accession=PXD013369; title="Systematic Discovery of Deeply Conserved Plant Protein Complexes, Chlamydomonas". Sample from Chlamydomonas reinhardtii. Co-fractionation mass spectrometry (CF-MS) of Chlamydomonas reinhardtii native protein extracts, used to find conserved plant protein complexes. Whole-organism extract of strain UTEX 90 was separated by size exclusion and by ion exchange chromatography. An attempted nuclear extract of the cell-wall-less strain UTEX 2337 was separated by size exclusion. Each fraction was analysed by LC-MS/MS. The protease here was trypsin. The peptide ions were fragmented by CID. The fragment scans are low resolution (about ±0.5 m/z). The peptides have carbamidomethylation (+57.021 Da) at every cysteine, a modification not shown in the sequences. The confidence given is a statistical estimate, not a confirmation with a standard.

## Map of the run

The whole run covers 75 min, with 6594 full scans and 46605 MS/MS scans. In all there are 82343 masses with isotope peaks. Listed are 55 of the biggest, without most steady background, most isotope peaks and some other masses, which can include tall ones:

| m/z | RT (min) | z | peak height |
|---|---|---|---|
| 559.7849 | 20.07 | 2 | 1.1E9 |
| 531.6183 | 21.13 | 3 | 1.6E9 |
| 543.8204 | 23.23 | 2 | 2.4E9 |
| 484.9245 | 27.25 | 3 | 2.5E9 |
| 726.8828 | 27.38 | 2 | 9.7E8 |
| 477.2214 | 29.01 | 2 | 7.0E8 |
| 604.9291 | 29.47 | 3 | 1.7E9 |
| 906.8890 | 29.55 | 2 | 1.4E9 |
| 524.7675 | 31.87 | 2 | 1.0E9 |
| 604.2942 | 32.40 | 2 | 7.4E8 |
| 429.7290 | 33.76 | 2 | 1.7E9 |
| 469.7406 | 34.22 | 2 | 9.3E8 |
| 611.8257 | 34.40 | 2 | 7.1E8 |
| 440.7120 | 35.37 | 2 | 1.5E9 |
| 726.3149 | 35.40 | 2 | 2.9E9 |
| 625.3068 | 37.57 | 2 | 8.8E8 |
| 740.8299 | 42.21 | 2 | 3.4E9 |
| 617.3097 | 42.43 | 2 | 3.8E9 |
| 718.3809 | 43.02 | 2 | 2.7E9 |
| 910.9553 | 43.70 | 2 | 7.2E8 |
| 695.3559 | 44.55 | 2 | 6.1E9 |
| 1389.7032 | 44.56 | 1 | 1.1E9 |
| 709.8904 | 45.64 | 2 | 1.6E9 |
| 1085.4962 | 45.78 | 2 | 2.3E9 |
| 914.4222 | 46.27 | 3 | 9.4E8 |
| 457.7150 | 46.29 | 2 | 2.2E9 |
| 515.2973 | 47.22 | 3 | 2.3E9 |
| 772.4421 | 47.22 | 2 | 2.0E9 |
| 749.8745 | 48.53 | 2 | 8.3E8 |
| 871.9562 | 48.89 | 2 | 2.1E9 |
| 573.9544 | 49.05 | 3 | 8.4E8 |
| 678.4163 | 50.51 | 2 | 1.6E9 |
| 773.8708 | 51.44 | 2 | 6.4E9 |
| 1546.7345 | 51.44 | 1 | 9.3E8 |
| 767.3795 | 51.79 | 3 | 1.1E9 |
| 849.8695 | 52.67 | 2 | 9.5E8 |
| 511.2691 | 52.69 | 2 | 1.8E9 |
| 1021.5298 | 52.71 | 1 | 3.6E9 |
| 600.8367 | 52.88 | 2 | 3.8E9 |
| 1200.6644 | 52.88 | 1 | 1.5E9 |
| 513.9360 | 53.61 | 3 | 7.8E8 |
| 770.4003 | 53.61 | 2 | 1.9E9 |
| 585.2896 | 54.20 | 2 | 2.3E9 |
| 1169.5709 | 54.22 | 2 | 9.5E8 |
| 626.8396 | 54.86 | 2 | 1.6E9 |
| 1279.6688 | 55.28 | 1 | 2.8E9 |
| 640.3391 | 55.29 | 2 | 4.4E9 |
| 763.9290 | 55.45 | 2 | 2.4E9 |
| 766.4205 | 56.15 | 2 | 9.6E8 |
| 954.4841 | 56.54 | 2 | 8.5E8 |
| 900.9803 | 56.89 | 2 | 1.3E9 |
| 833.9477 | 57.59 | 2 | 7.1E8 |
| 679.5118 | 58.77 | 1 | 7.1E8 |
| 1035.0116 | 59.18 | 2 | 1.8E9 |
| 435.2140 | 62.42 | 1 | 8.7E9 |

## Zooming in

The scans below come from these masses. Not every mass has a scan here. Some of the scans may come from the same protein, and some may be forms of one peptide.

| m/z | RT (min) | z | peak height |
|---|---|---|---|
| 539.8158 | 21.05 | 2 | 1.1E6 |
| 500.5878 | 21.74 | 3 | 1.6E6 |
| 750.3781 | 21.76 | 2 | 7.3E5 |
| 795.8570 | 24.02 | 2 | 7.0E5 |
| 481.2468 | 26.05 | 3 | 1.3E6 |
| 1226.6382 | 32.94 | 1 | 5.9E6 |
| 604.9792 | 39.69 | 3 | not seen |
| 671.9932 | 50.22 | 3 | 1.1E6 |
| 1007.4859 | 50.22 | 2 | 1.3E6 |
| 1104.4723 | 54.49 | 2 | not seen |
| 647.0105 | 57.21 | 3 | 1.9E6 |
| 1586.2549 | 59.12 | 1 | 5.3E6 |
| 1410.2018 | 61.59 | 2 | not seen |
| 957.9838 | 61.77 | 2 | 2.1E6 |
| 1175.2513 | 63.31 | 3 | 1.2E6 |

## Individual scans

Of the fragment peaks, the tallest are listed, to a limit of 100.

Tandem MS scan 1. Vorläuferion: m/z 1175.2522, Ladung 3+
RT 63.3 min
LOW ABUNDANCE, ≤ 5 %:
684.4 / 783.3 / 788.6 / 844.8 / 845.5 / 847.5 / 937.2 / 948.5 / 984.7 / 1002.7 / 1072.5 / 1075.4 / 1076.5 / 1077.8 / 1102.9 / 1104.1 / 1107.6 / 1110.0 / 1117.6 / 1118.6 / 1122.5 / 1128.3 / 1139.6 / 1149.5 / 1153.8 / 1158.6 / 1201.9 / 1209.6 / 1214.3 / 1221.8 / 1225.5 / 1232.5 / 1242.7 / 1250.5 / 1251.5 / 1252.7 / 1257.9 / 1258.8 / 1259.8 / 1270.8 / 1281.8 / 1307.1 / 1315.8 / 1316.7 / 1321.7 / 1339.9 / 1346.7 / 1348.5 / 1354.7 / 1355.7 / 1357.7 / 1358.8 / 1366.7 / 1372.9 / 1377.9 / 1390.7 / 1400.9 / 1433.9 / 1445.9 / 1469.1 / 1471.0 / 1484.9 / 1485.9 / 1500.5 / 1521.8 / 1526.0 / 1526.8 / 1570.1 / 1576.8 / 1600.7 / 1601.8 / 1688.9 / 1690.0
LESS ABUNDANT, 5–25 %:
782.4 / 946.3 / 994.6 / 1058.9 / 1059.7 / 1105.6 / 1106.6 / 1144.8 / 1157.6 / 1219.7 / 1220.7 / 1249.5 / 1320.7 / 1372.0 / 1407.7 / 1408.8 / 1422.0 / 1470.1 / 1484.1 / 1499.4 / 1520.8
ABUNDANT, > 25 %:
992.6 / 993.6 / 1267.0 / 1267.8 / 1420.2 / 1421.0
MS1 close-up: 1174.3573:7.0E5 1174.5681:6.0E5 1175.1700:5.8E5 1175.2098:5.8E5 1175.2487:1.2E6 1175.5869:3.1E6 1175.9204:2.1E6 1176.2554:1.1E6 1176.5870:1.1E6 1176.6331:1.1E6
Fragment ions: 782.4 [y(6)], 783.3 [y(6) 13C], 847.5 [b(10)], 948.5 [b(11)], 992.6 [y(8)], 993.6 [y(8) 13C], 1058.9 [b(23)²⁺], 1076.5 [b(13)], 1105.6 [y(9)], 1106.6 [y(9) 13C], 1157.6 [b(14)-H2O], 1158.6 [b(14)-H2O 13C], 1219.7 [y(10)], 1220.7 [y(10) 13C], 1267.0 [b(27)²⁺], 1320.7 [y(11)], 1321.7 [y(11) 13C], 1407.7 [y(12)], 1408.8 [y(12) 13C], 1520.8 [y(13)], 1521.8 [y(13) 13C], 1688.9 [b(19)], 1690.0 [b(19) 13C]
Putative IDs:
  EGAVTGGAGFTGAVGDDLIDSIISTNIPIFTEEEK - high
Source protein: TPM domain-containing protein (CHLRE_03g182150v5, A8JH60)

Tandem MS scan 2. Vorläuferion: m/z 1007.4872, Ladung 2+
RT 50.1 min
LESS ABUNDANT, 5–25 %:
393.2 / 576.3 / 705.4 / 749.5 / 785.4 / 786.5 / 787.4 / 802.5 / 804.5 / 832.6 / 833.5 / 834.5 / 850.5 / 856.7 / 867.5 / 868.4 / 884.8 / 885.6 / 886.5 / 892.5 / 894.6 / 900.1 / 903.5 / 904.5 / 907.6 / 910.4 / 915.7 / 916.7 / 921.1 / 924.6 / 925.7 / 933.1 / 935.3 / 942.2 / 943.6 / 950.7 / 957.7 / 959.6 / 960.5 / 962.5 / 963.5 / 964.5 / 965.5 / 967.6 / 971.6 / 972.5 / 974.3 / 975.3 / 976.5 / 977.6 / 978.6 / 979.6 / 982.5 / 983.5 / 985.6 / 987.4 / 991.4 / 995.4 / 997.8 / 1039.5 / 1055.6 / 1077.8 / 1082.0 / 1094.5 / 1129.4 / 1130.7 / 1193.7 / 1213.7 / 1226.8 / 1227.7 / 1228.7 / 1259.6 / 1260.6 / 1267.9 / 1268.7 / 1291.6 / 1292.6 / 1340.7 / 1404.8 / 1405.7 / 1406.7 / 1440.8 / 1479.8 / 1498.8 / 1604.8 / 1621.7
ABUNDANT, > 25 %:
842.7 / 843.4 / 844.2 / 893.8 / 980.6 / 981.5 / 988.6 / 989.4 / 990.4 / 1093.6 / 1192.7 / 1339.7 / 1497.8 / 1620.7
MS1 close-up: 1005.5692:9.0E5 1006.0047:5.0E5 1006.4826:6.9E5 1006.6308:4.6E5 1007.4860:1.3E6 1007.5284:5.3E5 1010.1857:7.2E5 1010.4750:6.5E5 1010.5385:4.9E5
Fragment ions: 576.3 [y(4)], 705.4 [y(5)], 749.5 [y(12)²⁺], 804.5 [b(8)-H2O], 833.5 [y(6)], 834.5 [y(6) 13C], 842.7 [y(14)²⁺], 900.1 [y(15)²⁺], 903.5 [b(9)-H2O], 950.7 [y(16)²⁺], 962.5 [y(7)-H2O], 963.5 [y(7)-NH3], 980.6 [y(7)], 981.5 [y(7) 13C], 1093.6 [y(8)], 1094.5 [y(8) 13C], 1192.7 [y(9)], 1193.7 [y(9) 13C], 1291.6 [b(12)-H2O], 1292.6 [b(12)-H2O 13C], 1339.7 [y(10)], 1340.7 [y(10) 13C], 1440.8 [y(11)], 1479.8 [y(12)-H2O], 1497.8 [y(12)], 1498.8 [y(12) 13C]
Putative IDs:
  NTDSVGTFVLFQETYHR - very high
Source protein: Fe-hydrogenase assembly protein (HydG, Q6PSL4)

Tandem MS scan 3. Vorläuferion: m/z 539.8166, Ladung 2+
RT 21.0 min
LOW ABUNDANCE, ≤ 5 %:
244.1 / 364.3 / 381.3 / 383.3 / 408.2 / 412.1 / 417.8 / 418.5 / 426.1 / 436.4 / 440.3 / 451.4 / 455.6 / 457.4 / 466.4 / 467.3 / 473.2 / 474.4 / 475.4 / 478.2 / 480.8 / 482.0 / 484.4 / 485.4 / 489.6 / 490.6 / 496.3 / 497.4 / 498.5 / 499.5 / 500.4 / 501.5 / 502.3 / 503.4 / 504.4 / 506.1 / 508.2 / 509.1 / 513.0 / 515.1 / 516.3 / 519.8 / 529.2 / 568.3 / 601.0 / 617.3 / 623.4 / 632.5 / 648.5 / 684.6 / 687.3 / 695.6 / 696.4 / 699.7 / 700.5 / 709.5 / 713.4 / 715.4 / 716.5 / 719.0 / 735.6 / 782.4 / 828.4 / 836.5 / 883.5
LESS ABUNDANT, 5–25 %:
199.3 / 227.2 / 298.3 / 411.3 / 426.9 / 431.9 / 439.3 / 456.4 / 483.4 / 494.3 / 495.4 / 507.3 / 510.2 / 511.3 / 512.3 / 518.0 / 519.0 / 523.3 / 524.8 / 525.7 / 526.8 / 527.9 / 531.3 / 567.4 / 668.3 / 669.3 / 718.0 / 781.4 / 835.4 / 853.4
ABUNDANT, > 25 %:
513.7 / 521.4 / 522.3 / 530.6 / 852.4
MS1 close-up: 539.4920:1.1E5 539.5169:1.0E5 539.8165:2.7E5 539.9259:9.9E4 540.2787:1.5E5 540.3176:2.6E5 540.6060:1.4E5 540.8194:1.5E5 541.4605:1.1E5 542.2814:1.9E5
Fragment ions: 244.1 [y(2)], 298.3 [b(3)], 381.3 [y(3)], 383.3 [a(4)], 411.3 [b(4)], 426.9 [y(8)²⁺], 483.4 [y(9)²⁺], 494.3 [b(5)-H2O], 510.2 [y(4)], 512.3 [b(5)], 530.6 [precursor-H2O²⁺], 567.4 [y(5)], 568.3 [y(5) 13C], 668.3 [y(6)], 669.3 [y(6) 13C], 781.4 [y(7)], 782.4 [y(7) 13C], 835.4 [b(8)], 836.5 [b(8) 13C], 852.4 [y(8)], 853.4 [y(8) 13C]
Putative IDs:
  ILALTGEHPK - very high
Source protein: Fe-hydrogenase assembly protein (HydG, Q6PSL4)

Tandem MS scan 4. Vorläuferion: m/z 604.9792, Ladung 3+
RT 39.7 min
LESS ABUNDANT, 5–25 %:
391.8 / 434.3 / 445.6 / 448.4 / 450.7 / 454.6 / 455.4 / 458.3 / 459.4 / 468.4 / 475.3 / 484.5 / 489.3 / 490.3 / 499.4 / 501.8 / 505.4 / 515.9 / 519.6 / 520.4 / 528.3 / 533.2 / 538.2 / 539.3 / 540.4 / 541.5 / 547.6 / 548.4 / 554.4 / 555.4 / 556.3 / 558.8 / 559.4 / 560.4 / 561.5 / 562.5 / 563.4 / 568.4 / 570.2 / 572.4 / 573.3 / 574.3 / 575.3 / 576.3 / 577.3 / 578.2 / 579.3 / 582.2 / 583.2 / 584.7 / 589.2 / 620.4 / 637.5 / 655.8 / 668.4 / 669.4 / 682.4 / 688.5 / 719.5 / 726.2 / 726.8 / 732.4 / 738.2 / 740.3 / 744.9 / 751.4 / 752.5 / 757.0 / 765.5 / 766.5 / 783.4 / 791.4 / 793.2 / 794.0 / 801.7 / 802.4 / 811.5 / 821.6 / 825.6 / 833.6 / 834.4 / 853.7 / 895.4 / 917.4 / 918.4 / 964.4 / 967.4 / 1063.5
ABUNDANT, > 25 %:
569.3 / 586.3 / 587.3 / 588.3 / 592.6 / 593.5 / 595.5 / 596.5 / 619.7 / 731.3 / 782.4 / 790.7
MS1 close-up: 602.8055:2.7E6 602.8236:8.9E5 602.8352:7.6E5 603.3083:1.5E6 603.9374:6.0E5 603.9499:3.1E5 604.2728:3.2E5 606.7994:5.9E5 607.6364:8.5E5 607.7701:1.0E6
Fragment ions: 391.8 [y(7)²⁺], 434.3 [b(3)], 448.4 [y(8)²⁺], 459.4 [b(7)²⁺], 468.4 [y(4)], 515.9 [b(8)²⁺], 539.3 [y(5)], 540.4 [y(5) 13C], 541.5 [y(9)²⁺], 637.5 [b(10)²⁺], 668.4 [y(6)], 731.3 [b(6)], 732.4 [b(6) 13C], 782.4 [y(7)], 783.4 [y(7) 13C], 833.6 [b(14)²⁺], 895.4 [y(8)], 917.4 [b(7)], 918.4 [b(7) 13C]
Putative IDs:
  YRNPAEWINEAAIHK at M+1 - very high
Source protein: Fe-hydrogenase assembly protein (HydG, Q6PSL4)

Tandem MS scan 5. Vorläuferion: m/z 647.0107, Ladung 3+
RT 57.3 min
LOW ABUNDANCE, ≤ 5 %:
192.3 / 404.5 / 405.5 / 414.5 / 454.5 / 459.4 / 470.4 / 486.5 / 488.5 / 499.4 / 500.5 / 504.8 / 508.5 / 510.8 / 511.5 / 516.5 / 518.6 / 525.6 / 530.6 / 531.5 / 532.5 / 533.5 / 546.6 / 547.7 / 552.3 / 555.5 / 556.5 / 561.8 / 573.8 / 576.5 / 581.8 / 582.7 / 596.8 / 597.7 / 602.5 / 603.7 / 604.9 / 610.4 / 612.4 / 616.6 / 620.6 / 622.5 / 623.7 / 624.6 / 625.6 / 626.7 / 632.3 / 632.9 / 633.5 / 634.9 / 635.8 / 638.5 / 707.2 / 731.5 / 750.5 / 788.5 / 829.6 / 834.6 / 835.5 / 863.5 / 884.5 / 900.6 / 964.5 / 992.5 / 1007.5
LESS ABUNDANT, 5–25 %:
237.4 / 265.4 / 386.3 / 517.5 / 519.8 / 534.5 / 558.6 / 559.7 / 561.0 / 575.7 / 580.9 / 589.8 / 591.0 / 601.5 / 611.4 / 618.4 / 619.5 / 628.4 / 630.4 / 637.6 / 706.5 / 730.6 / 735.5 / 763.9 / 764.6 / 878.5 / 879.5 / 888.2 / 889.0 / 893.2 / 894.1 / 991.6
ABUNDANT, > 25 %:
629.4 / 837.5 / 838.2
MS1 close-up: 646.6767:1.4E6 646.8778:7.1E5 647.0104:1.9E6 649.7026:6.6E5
Fragment ions: 404.5 [y(4)], 517.5 [y(5)], 616.6 [y(6)], 730.6 [y(7)], 731.5 [y(7) 13C], 763.9 [y(14)²⁺], 788.5 [b(6)], 829.6 [y(8)], 837.5 [y(15)²⁺]
Putative IDs:
  YTFDNFLHAVNVIASVK at M+1 - very high
Source protein: Fe-hydrogenase assembly protein (HydG, Q6PSL4)

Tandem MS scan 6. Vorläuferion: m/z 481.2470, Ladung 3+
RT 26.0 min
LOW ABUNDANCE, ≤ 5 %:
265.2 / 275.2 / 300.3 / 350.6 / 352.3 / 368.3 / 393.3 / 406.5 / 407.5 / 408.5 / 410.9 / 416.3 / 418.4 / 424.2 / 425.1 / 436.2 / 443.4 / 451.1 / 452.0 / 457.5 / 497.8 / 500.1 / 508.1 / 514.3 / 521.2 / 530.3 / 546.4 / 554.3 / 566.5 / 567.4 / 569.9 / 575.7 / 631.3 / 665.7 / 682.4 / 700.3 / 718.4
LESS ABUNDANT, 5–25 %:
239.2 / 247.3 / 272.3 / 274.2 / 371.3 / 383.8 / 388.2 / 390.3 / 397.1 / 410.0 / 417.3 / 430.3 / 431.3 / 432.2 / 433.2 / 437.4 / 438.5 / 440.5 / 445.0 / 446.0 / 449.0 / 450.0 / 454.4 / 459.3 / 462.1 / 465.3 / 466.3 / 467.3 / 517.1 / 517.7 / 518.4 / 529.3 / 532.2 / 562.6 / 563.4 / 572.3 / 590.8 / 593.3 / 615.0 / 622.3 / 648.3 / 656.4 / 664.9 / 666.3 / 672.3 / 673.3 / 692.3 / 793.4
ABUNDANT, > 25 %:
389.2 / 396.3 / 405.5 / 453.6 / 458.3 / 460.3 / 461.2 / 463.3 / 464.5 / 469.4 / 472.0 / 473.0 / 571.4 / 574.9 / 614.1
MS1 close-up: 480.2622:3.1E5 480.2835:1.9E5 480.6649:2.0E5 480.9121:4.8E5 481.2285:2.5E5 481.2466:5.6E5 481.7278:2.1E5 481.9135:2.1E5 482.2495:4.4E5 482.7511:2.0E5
Fragment ions: 272.3 [y(2)], 371.3 [y(3)], 383.8 [y(11)³⁺], 389.2 [b(3)-H2O], 390.3 [b(3)-H2O 13C], 405.5 [y(7)²⁺], 453.6 [y(8)²⁺], 458.3 [y(4)], 459.3 [y(4) 13C], 460.3 [b(4)-H2O], 461.2 [b(4)-H2O 13C], 517.7 [y(10)²⁺], 571.4 [y(5)], 572.3 [y(5) 13C], 574.9 [y(11)²⁺], 672.3 [y(6)], 673.3 [y(6) 13C]
Putative IDs:
  EYNAGPHTISVPR at M+1 - very high
Source protein: Fe-hydrogenase assembly protein (HydG, Q6PSL4)

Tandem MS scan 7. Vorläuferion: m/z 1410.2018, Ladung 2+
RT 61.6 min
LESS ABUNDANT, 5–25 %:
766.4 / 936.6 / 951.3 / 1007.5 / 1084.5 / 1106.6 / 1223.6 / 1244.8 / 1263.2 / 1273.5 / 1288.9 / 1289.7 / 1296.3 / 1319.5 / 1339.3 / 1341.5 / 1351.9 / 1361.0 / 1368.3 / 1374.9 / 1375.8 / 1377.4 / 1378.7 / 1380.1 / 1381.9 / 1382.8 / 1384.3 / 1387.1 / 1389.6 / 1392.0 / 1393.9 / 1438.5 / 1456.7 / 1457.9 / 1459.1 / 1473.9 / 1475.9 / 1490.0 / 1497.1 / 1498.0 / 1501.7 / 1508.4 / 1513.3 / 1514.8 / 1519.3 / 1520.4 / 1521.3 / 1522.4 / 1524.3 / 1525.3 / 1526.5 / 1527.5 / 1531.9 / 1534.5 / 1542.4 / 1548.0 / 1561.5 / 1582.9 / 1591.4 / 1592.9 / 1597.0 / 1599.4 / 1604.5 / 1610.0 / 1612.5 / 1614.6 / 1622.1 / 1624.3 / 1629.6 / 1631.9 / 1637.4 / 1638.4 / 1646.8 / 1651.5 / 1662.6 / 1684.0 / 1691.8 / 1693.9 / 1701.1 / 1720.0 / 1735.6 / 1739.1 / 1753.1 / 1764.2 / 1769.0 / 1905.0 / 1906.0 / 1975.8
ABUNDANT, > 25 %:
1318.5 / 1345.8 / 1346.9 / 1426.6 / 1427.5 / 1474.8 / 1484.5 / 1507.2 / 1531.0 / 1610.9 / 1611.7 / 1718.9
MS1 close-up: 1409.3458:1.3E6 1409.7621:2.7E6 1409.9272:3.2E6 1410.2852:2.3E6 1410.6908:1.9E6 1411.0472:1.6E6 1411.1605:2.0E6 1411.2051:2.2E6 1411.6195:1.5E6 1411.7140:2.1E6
Fragment ions: 766.4 [y(6)], 936.6 [y(8)], 1007.5 [y(9)], 1106.6 [y(10)], 1289.7 [b(12)], 1318.5 [y(26)²⁺], 1345.8 [y(13)], 1346.9 [y(13) 13C], 1456.7 [b(15)-H2O], 1457.9 [b(15)-H2O 13C], 1473.9 [y(15)], 1474.8 [b(15)], 1475.9 [b(15) 13C], 1531.0 [y(16)], 1531.9 [y(16) 13C], 1631.9 [y(17)], 1718.9 [y(18)], 1720.0 [y(18) 13C], 1905.0 [y(19)], 1906.0 [y(19) 13C]
Putative IDs:
  LAPNVFSDAWSTGGAPAAVAAVEAYVER - high
Source protein: Flagellar radial spoke protein 5 (RSP5, Q27YU7)

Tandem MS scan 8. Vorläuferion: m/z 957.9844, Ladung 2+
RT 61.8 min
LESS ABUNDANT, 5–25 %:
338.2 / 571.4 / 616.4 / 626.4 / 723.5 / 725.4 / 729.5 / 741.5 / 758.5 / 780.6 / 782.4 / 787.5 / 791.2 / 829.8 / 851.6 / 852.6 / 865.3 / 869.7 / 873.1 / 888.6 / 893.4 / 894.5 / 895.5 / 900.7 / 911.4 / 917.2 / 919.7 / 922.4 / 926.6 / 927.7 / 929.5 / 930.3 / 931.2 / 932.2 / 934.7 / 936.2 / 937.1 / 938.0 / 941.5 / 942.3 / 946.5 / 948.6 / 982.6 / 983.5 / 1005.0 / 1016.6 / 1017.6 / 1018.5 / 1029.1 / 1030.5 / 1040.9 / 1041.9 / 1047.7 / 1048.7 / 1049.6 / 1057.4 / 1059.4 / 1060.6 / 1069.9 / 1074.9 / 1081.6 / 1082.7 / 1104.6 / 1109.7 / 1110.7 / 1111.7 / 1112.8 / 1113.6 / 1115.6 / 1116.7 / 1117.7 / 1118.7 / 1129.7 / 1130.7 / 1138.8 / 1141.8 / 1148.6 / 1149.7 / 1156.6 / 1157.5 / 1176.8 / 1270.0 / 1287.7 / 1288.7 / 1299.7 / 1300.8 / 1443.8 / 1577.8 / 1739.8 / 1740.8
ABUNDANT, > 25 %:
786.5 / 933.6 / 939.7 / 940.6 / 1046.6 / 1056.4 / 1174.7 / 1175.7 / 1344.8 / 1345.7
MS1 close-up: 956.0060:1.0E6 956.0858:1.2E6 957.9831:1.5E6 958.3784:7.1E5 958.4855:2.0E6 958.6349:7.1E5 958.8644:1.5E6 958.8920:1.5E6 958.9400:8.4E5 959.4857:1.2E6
Fragment ions: 338.2 [y(2)], 571.4 [b(6)], 616.4 [y(4)], 723.5 [b(8)-H2O], 729.5 [y(5)], 741.5 [b(8)], 786.5 [y(6)], 787.5 [y(6) 13C], 851.6 [b(10)-H2O], 869.7 [b(10)], 933.6 [y(7)], 934.7 [y(7) 13C], 982.6 [b(11)], 983.5 [b(11) 13C], 1046.6 [y(8)], 1111.7 [b(12)-H2O], 1117.7 [y(9)], 1118.7 [y(9) 13C], 1129.7 [b(12)], 1130.7 [b(12) 13C], 1174.7 [y(10)], 1175.7 [y(10) 13C], 1287.7 [y(11)], 1288.7 [y(11) 13C], 1299.7 [b(14)], 1300.8 [b(14) 13C], 1344.8 [y(12)], 1345.7 [y(12) 13C], 1443.8 [y(13)], 1577.8 [b(16)], 1740.8 [b(17)]
Putative IDs:
  AGLDDVGIGALFGLYDYR - very high
Source protein: Fe-hydrogenase assembly protein (HydG, Q6PSL4)

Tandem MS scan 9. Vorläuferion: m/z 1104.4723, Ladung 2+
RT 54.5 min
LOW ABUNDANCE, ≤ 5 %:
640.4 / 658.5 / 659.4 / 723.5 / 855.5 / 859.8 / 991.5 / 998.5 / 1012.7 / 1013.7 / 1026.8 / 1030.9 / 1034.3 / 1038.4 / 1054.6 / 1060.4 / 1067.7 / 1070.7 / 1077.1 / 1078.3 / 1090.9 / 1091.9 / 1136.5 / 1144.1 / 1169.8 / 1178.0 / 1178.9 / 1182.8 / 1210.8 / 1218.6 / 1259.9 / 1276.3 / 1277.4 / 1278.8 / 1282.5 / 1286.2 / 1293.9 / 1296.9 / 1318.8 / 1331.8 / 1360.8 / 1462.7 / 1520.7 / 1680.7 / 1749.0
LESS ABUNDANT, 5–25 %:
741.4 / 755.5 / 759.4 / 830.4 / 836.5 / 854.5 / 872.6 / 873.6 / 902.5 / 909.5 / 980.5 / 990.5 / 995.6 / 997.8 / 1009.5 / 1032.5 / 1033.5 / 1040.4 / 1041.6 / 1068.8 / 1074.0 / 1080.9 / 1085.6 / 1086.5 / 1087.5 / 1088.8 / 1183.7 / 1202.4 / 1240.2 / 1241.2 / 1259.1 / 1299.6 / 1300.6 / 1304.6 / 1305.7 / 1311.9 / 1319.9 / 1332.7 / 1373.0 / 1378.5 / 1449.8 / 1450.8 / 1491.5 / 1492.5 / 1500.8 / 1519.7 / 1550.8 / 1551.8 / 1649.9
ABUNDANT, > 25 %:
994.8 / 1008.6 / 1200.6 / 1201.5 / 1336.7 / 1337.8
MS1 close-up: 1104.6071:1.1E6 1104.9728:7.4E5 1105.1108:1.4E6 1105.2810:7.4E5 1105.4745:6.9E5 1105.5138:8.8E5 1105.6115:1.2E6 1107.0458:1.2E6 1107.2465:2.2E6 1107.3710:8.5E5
Fragment ions: 830.4 [y(6)], 909.5 [b(7)], 990.5 [b(8)-H2O], 991.5 [b(8)-H2O 13C], 1008.6 [b(8)], 1009.5 [b(8) 13C], 1086.5 [y(8)-NH3], 1200.6 [y(9)], 1201.5 [y(9) 13C], 1299.6 [y(10)], 1300.6 [y(10) 13C], 1378.5 [b(11)], 1462.7 [y(11)], 1519.7 [y(12)]
Putative IDs:
  WLMEEGYVPSWCTACYR - high
Source protein: Fe-hydrogenase assembly protein (HydG, Q6PSL4)

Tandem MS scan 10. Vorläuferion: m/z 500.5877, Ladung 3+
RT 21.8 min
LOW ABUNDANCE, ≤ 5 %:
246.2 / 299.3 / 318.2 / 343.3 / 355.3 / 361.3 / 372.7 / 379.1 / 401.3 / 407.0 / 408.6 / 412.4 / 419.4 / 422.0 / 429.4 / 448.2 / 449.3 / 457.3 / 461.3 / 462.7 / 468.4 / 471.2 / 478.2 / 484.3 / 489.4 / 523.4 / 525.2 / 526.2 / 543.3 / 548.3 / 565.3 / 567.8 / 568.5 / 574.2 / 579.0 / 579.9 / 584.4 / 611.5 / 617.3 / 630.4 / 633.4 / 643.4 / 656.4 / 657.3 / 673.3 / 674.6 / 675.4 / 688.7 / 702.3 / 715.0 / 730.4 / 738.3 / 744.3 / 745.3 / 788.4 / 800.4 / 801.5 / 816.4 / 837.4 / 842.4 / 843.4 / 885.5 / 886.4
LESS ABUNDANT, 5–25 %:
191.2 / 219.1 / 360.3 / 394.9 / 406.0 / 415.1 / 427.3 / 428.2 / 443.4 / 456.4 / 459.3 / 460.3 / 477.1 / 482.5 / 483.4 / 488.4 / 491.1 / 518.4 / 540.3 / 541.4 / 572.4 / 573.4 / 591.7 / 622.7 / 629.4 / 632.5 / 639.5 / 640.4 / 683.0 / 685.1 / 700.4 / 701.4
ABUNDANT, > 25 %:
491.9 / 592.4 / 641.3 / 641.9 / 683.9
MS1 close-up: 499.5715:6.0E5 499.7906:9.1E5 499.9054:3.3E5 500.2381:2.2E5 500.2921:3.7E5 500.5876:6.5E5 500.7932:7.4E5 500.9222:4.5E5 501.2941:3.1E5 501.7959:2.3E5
Fragment ions: 191.2 [a(2)], 219.1 [b(2)], 318.2 [b(3)], 394.9 [y(11)³⁺], 591.7 [y(11)²⁺], 629.4 [y(6)-H2O], 630.4 [y(6)-H2O 13C], 632.5 [y(12)-H2O²⁺], 641.3 [y(12)²⁺], 744.3 [y(7)]
Putative IDs:
  AFVTEHAPVNAESK - very high
Source protein: Fe-hydrogenase assembly protein (HydG, Q6PSL4)

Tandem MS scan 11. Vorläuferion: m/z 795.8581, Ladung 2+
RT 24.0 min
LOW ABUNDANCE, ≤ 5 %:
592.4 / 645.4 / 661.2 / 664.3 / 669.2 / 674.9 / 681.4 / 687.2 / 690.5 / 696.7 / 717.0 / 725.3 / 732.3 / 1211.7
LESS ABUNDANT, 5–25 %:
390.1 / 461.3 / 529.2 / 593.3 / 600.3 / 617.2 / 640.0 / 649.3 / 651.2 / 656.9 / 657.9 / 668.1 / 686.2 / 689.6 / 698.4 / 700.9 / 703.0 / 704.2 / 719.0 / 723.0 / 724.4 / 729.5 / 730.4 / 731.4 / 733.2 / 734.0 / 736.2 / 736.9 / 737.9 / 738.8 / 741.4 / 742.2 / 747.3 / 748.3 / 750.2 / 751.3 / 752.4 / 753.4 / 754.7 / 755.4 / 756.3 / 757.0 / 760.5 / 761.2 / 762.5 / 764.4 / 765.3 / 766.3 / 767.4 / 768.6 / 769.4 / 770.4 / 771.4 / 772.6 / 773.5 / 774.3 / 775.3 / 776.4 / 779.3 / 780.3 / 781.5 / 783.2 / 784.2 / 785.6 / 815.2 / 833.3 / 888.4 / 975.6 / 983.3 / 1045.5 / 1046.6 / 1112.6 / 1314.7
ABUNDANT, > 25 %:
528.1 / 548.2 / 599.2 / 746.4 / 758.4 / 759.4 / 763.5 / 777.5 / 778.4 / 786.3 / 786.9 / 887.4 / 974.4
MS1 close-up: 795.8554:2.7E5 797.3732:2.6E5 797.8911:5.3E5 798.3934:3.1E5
Fragment ions: 390.1 [y(3)], 461.3 [y(4)], 528.1 [b(5)-H2O], 529.2 [b(5)-H2O 13C], 548.2 [y(5)], 599.2 [b(6)-H2O], 600.3 [b(6)-H2O 13C], 617.2 [b(6)], 657.9 [y(13)²⁺], 686.2 [b(7)-H2O], 687.2 [b(7)-H2O 13C], 731.4 [y(14)²⁺], 741.4 [y(7)-NH3], 758.4 [y(7)], 759.4 [y(7) 13C], 786.9 [precursor-H2O²⁺], 815.2 [b(8)-H2O], 833.3 [b(8)], 887.4 [y(8)], 888.4 [y(8) 13C], 974.4 [y(9)], 975.6 [y(9) 13C], 1045.5 [y(10)], 1046.6 [y(10) 13C], 1314.7 [y(13)]
Putative IDs:
  EM(ox)GPDASEPLSAQSR - very high
Source protein: Fe-hydrogenase assembly protein (HydG, Q6PSL4)

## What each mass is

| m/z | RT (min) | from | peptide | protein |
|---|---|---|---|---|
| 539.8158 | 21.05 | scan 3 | ILALTGEHPK | HydG |
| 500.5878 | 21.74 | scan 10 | AFVTEHAPVNAESK | HydG |
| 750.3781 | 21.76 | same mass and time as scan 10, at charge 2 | AFVTEHAPVNAESK | HydG |
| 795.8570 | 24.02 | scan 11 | EM(ox)GPDASEPLSAQSR | HydG |
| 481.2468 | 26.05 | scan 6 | EYNAGPHTISVPR at M+1 | HydG |
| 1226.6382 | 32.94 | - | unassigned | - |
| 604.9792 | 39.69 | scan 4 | YRNPAEWINEAAIHK at M+1 | HydG |
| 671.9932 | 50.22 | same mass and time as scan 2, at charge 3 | NTDSVGTFVLFQETYHR | HydG |
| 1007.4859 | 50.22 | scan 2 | NTDSVGTFVLFQETYHR | HydG |
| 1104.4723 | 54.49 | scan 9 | WLMEEGYVPSWCTACYR | HydG |
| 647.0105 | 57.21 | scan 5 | YTFDNFLHAVNVIASVK at M+1 | HydG |
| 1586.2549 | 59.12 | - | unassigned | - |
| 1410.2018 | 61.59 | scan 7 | LAPNVFSDAWSTGGAPAAVAAVEAYVER | RSP5 |
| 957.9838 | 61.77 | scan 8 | AGLDDVGIGALFGLYDYR | HydG |
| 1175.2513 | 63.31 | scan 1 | EGAVTGGAGFTGAVGDDLIDSIISTNIPIFTEEEK | TPM domain-containing protein (A8JH60) |

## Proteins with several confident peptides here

- Scans 2, 3, 4, 5, 6, 8, 9, 10 and 11: 9 peptides of Fe-hydrogenase assembly protein (HydG, Q6PSL4). These scans cover residues 69-83, 109-122, 220-246, 273-289, 317-334, 350-362, 466-482 and 534-548 of its 567 residues.